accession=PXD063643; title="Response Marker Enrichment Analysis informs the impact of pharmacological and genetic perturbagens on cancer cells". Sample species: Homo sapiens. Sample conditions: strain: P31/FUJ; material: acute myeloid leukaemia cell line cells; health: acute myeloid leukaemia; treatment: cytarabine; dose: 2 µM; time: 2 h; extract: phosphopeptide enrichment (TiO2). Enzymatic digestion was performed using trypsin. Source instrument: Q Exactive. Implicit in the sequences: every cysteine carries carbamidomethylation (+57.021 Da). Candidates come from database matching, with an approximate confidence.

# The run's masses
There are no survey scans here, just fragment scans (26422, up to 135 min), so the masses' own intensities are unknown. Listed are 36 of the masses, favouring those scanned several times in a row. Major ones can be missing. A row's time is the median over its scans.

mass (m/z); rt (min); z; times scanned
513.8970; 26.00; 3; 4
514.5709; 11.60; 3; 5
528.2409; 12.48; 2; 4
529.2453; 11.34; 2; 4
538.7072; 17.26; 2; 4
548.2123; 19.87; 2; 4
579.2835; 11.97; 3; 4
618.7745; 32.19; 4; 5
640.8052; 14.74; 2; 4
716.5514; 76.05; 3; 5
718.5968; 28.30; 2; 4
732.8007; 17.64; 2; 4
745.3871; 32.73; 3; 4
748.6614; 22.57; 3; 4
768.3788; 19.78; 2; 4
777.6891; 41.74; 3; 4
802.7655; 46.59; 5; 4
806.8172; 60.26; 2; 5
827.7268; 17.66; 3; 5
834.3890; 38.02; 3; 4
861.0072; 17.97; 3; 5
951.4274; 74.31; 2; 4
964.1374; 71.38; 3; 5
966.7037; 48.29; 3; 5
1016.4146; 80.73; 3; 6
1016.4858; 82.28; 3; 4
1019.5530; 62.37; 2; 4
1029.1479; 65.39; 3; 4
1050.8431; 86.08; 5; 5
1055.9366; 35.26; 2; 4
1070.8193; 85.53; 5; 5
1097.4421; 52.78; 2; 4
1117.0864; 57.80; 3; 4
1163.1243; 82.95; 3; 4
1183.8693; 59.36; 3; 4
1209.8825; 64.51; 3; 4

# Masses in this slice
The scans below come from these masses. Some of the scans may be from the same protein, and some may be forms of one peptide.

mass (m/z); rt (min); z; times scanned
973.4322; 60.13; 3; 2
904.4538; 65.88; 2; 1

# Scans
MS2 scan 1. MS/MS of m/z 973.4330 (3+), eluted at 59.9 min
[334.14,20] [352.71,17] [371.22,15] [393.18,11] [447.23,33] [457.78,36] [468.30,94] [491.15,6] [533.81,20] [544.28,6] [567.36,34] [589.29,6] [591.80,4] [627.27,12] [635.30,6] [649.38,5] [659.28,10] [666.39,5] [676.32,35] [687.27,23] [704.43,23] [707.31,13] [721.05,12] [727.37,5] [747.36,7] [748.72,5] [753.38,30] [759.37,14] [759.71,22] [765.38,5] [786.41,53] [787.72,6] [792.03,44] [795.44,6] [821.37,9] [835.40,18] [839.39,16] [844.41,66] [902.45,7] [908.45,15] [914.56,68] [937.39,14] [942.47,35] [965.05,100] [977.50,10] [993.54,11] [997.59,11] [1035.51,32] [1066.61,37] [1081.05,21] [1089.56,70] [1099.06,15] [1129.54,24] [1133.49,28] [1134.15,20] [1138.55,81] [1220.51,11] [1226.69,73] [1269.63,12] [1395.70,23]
Ions assigned:
y4: 468.30
y5 +V: 567.36
y6 +H: 704.43
y6^2: 352.71
y8 +PL: 914.56
y8^2: 457.78
y10^2 +ST(+79.97): 591.80
y11 +S: 1269.63
y15^2: 844.41
y17^2 +PV: 942.47
y9-98: 997.59
y15-98^2: 795.44
y15-18^2: 835.40
y21-98^2: 1138.55
b4-98: 447.23
b5-98: 544.28
b10-98: 1133.49
int. PPES(+79.97)PV: 687.27
Match: ISYT(+79.97)PPES(+79.97)PVPSYASST(+79.97)PLHVPVPR
Confidence in the match: 45%
Other candidates: IS(+79.97)YTPPES(+79.97)PVPSYASST(+79.97)PLHVPVPR, 15%; ISYT(+79.97)PPES(+79.97)PVPSYAS(+79.97)STPLHVPVPR, 10%; ISYT(+79.97)PPES(+79.97)PVPSYASS(+79.97)TPLHVPVPR, 5%; something unlisted, 25%
The fragments leave the site open.

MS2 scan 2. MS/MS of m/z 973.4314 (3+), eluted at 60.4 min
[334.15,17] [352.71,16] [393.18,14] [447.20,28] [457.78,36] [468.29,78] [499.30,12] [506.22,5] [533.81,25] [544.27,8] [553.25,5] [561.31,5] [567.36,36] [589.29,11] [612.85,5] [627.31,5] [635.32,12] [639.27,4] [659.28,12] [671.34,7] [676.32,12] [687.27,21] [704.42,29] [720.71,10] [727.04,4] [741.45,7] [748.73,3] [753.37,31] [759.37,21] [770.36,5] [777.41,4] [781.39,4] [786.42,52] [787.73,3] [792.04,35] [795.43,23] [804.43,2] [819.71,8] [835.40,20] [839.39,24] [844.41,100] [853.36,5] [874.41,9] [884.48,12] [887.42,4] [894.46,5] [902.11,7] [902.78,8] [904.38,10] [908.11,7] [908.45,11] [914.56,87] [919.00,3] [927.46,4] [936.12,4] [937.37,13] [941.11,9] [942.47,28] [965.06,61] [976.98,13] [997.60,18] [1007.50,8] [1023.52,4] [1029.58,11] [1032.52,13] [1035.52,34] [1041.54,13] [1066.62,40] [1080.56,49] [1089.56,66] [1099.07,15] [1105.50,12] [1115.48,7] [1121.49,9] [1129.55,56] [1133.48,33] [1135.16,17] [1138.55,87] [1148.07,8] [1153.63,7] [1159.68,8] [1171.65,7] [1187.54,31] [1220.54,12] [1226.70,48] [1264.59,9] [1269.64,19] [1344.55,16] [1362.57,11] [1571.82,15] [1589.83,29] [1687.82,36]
Ions assigned:
y4: 468.29
y5 +V: 567.36
y6 +H: 704.42
y6^2: 352.71
y8 +PL: 914.56
y8^2: 457.78
y11 +SST(+79.97): 1269.64
y11^2: 635.32
y15: 1687.82
y15^2: 844.41
y17^2 +PV: 942.47
y21^2: 1187.54
y9-98: 997.60
y9-98^2: 499.30
y11-98: 1171.65
y15-98: 1589.83
y15-98^2: 795.43
y15-18^2: 835.40
y18-98^2: 976.98
y21-98^2: 1138.55
b5-98: 544.27
b7-98: 770.36
b8-98: 937.37
b10-98: 1133.48
int. PSYAS: 506.22
int. PPES(+79.97)PV: 687.27
Match: ISYT(+79.97)PPES(+79.97)PVPSYASST(+79.97)PLHVPVPR
Confidence in the match: 65%
Other candidates: IS(+79.97)YTPPES(+79.97)PVPSYASST(+79.97)PLHVPVPR, 20%; something unlisted, 15%
The fragments leave the site open.

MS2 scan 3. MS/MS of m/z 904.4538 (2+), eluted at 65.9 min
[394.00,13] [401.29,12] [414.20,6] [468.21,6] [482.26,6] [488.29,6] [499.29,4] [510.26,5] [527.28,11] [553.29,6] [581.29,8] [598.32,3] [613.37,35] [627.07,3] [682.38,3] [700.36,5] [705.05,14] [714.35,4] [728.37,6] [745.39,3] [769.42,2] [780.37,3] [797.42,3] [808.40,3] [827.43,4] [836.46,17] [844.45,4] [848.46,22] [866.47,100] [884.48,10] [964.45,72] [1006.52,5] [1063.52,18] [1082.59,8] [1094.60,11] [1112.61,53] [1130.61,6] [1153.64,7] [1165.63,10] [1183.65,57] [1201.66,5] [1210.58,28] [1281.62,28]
Ions assigned:
y3 +ILR: 401.29
y5 +PD: 613.37
y6 +S(+79.97): 780.37
y8 +PS: 964.45
y9 +V: 1063.52
y10 +F: 1210.58
y11 +A: 1281.62
b4: 414.20
b5 +L: 527.28
b6 +A: 598.32
b7 +F: 745.39
b8 +V: 844.45
y4-17: 499.29
y6-98: 682.38
y7-98: 769.42
y8-98: 866.47
y10-98: 1112.61
y11-98: 1183.65
b5-17: 510.26
b6-17: 581.29
b8-17: 827.43
Match: GIENLAFVPSS(+79.97)PDILR
Confidence in the match: 98%
Other candidates: nothing close

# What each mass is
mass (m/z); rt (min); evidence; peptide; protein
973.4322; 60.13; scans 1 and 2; ISYT(+79.97)PPES(+79.97)PVPSYASST(+79.97)PLHVPVPR (site uncertain); ETV6
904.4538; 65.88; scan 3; GIENLAFVPSS(+79.97)PDILR; SLCO4C1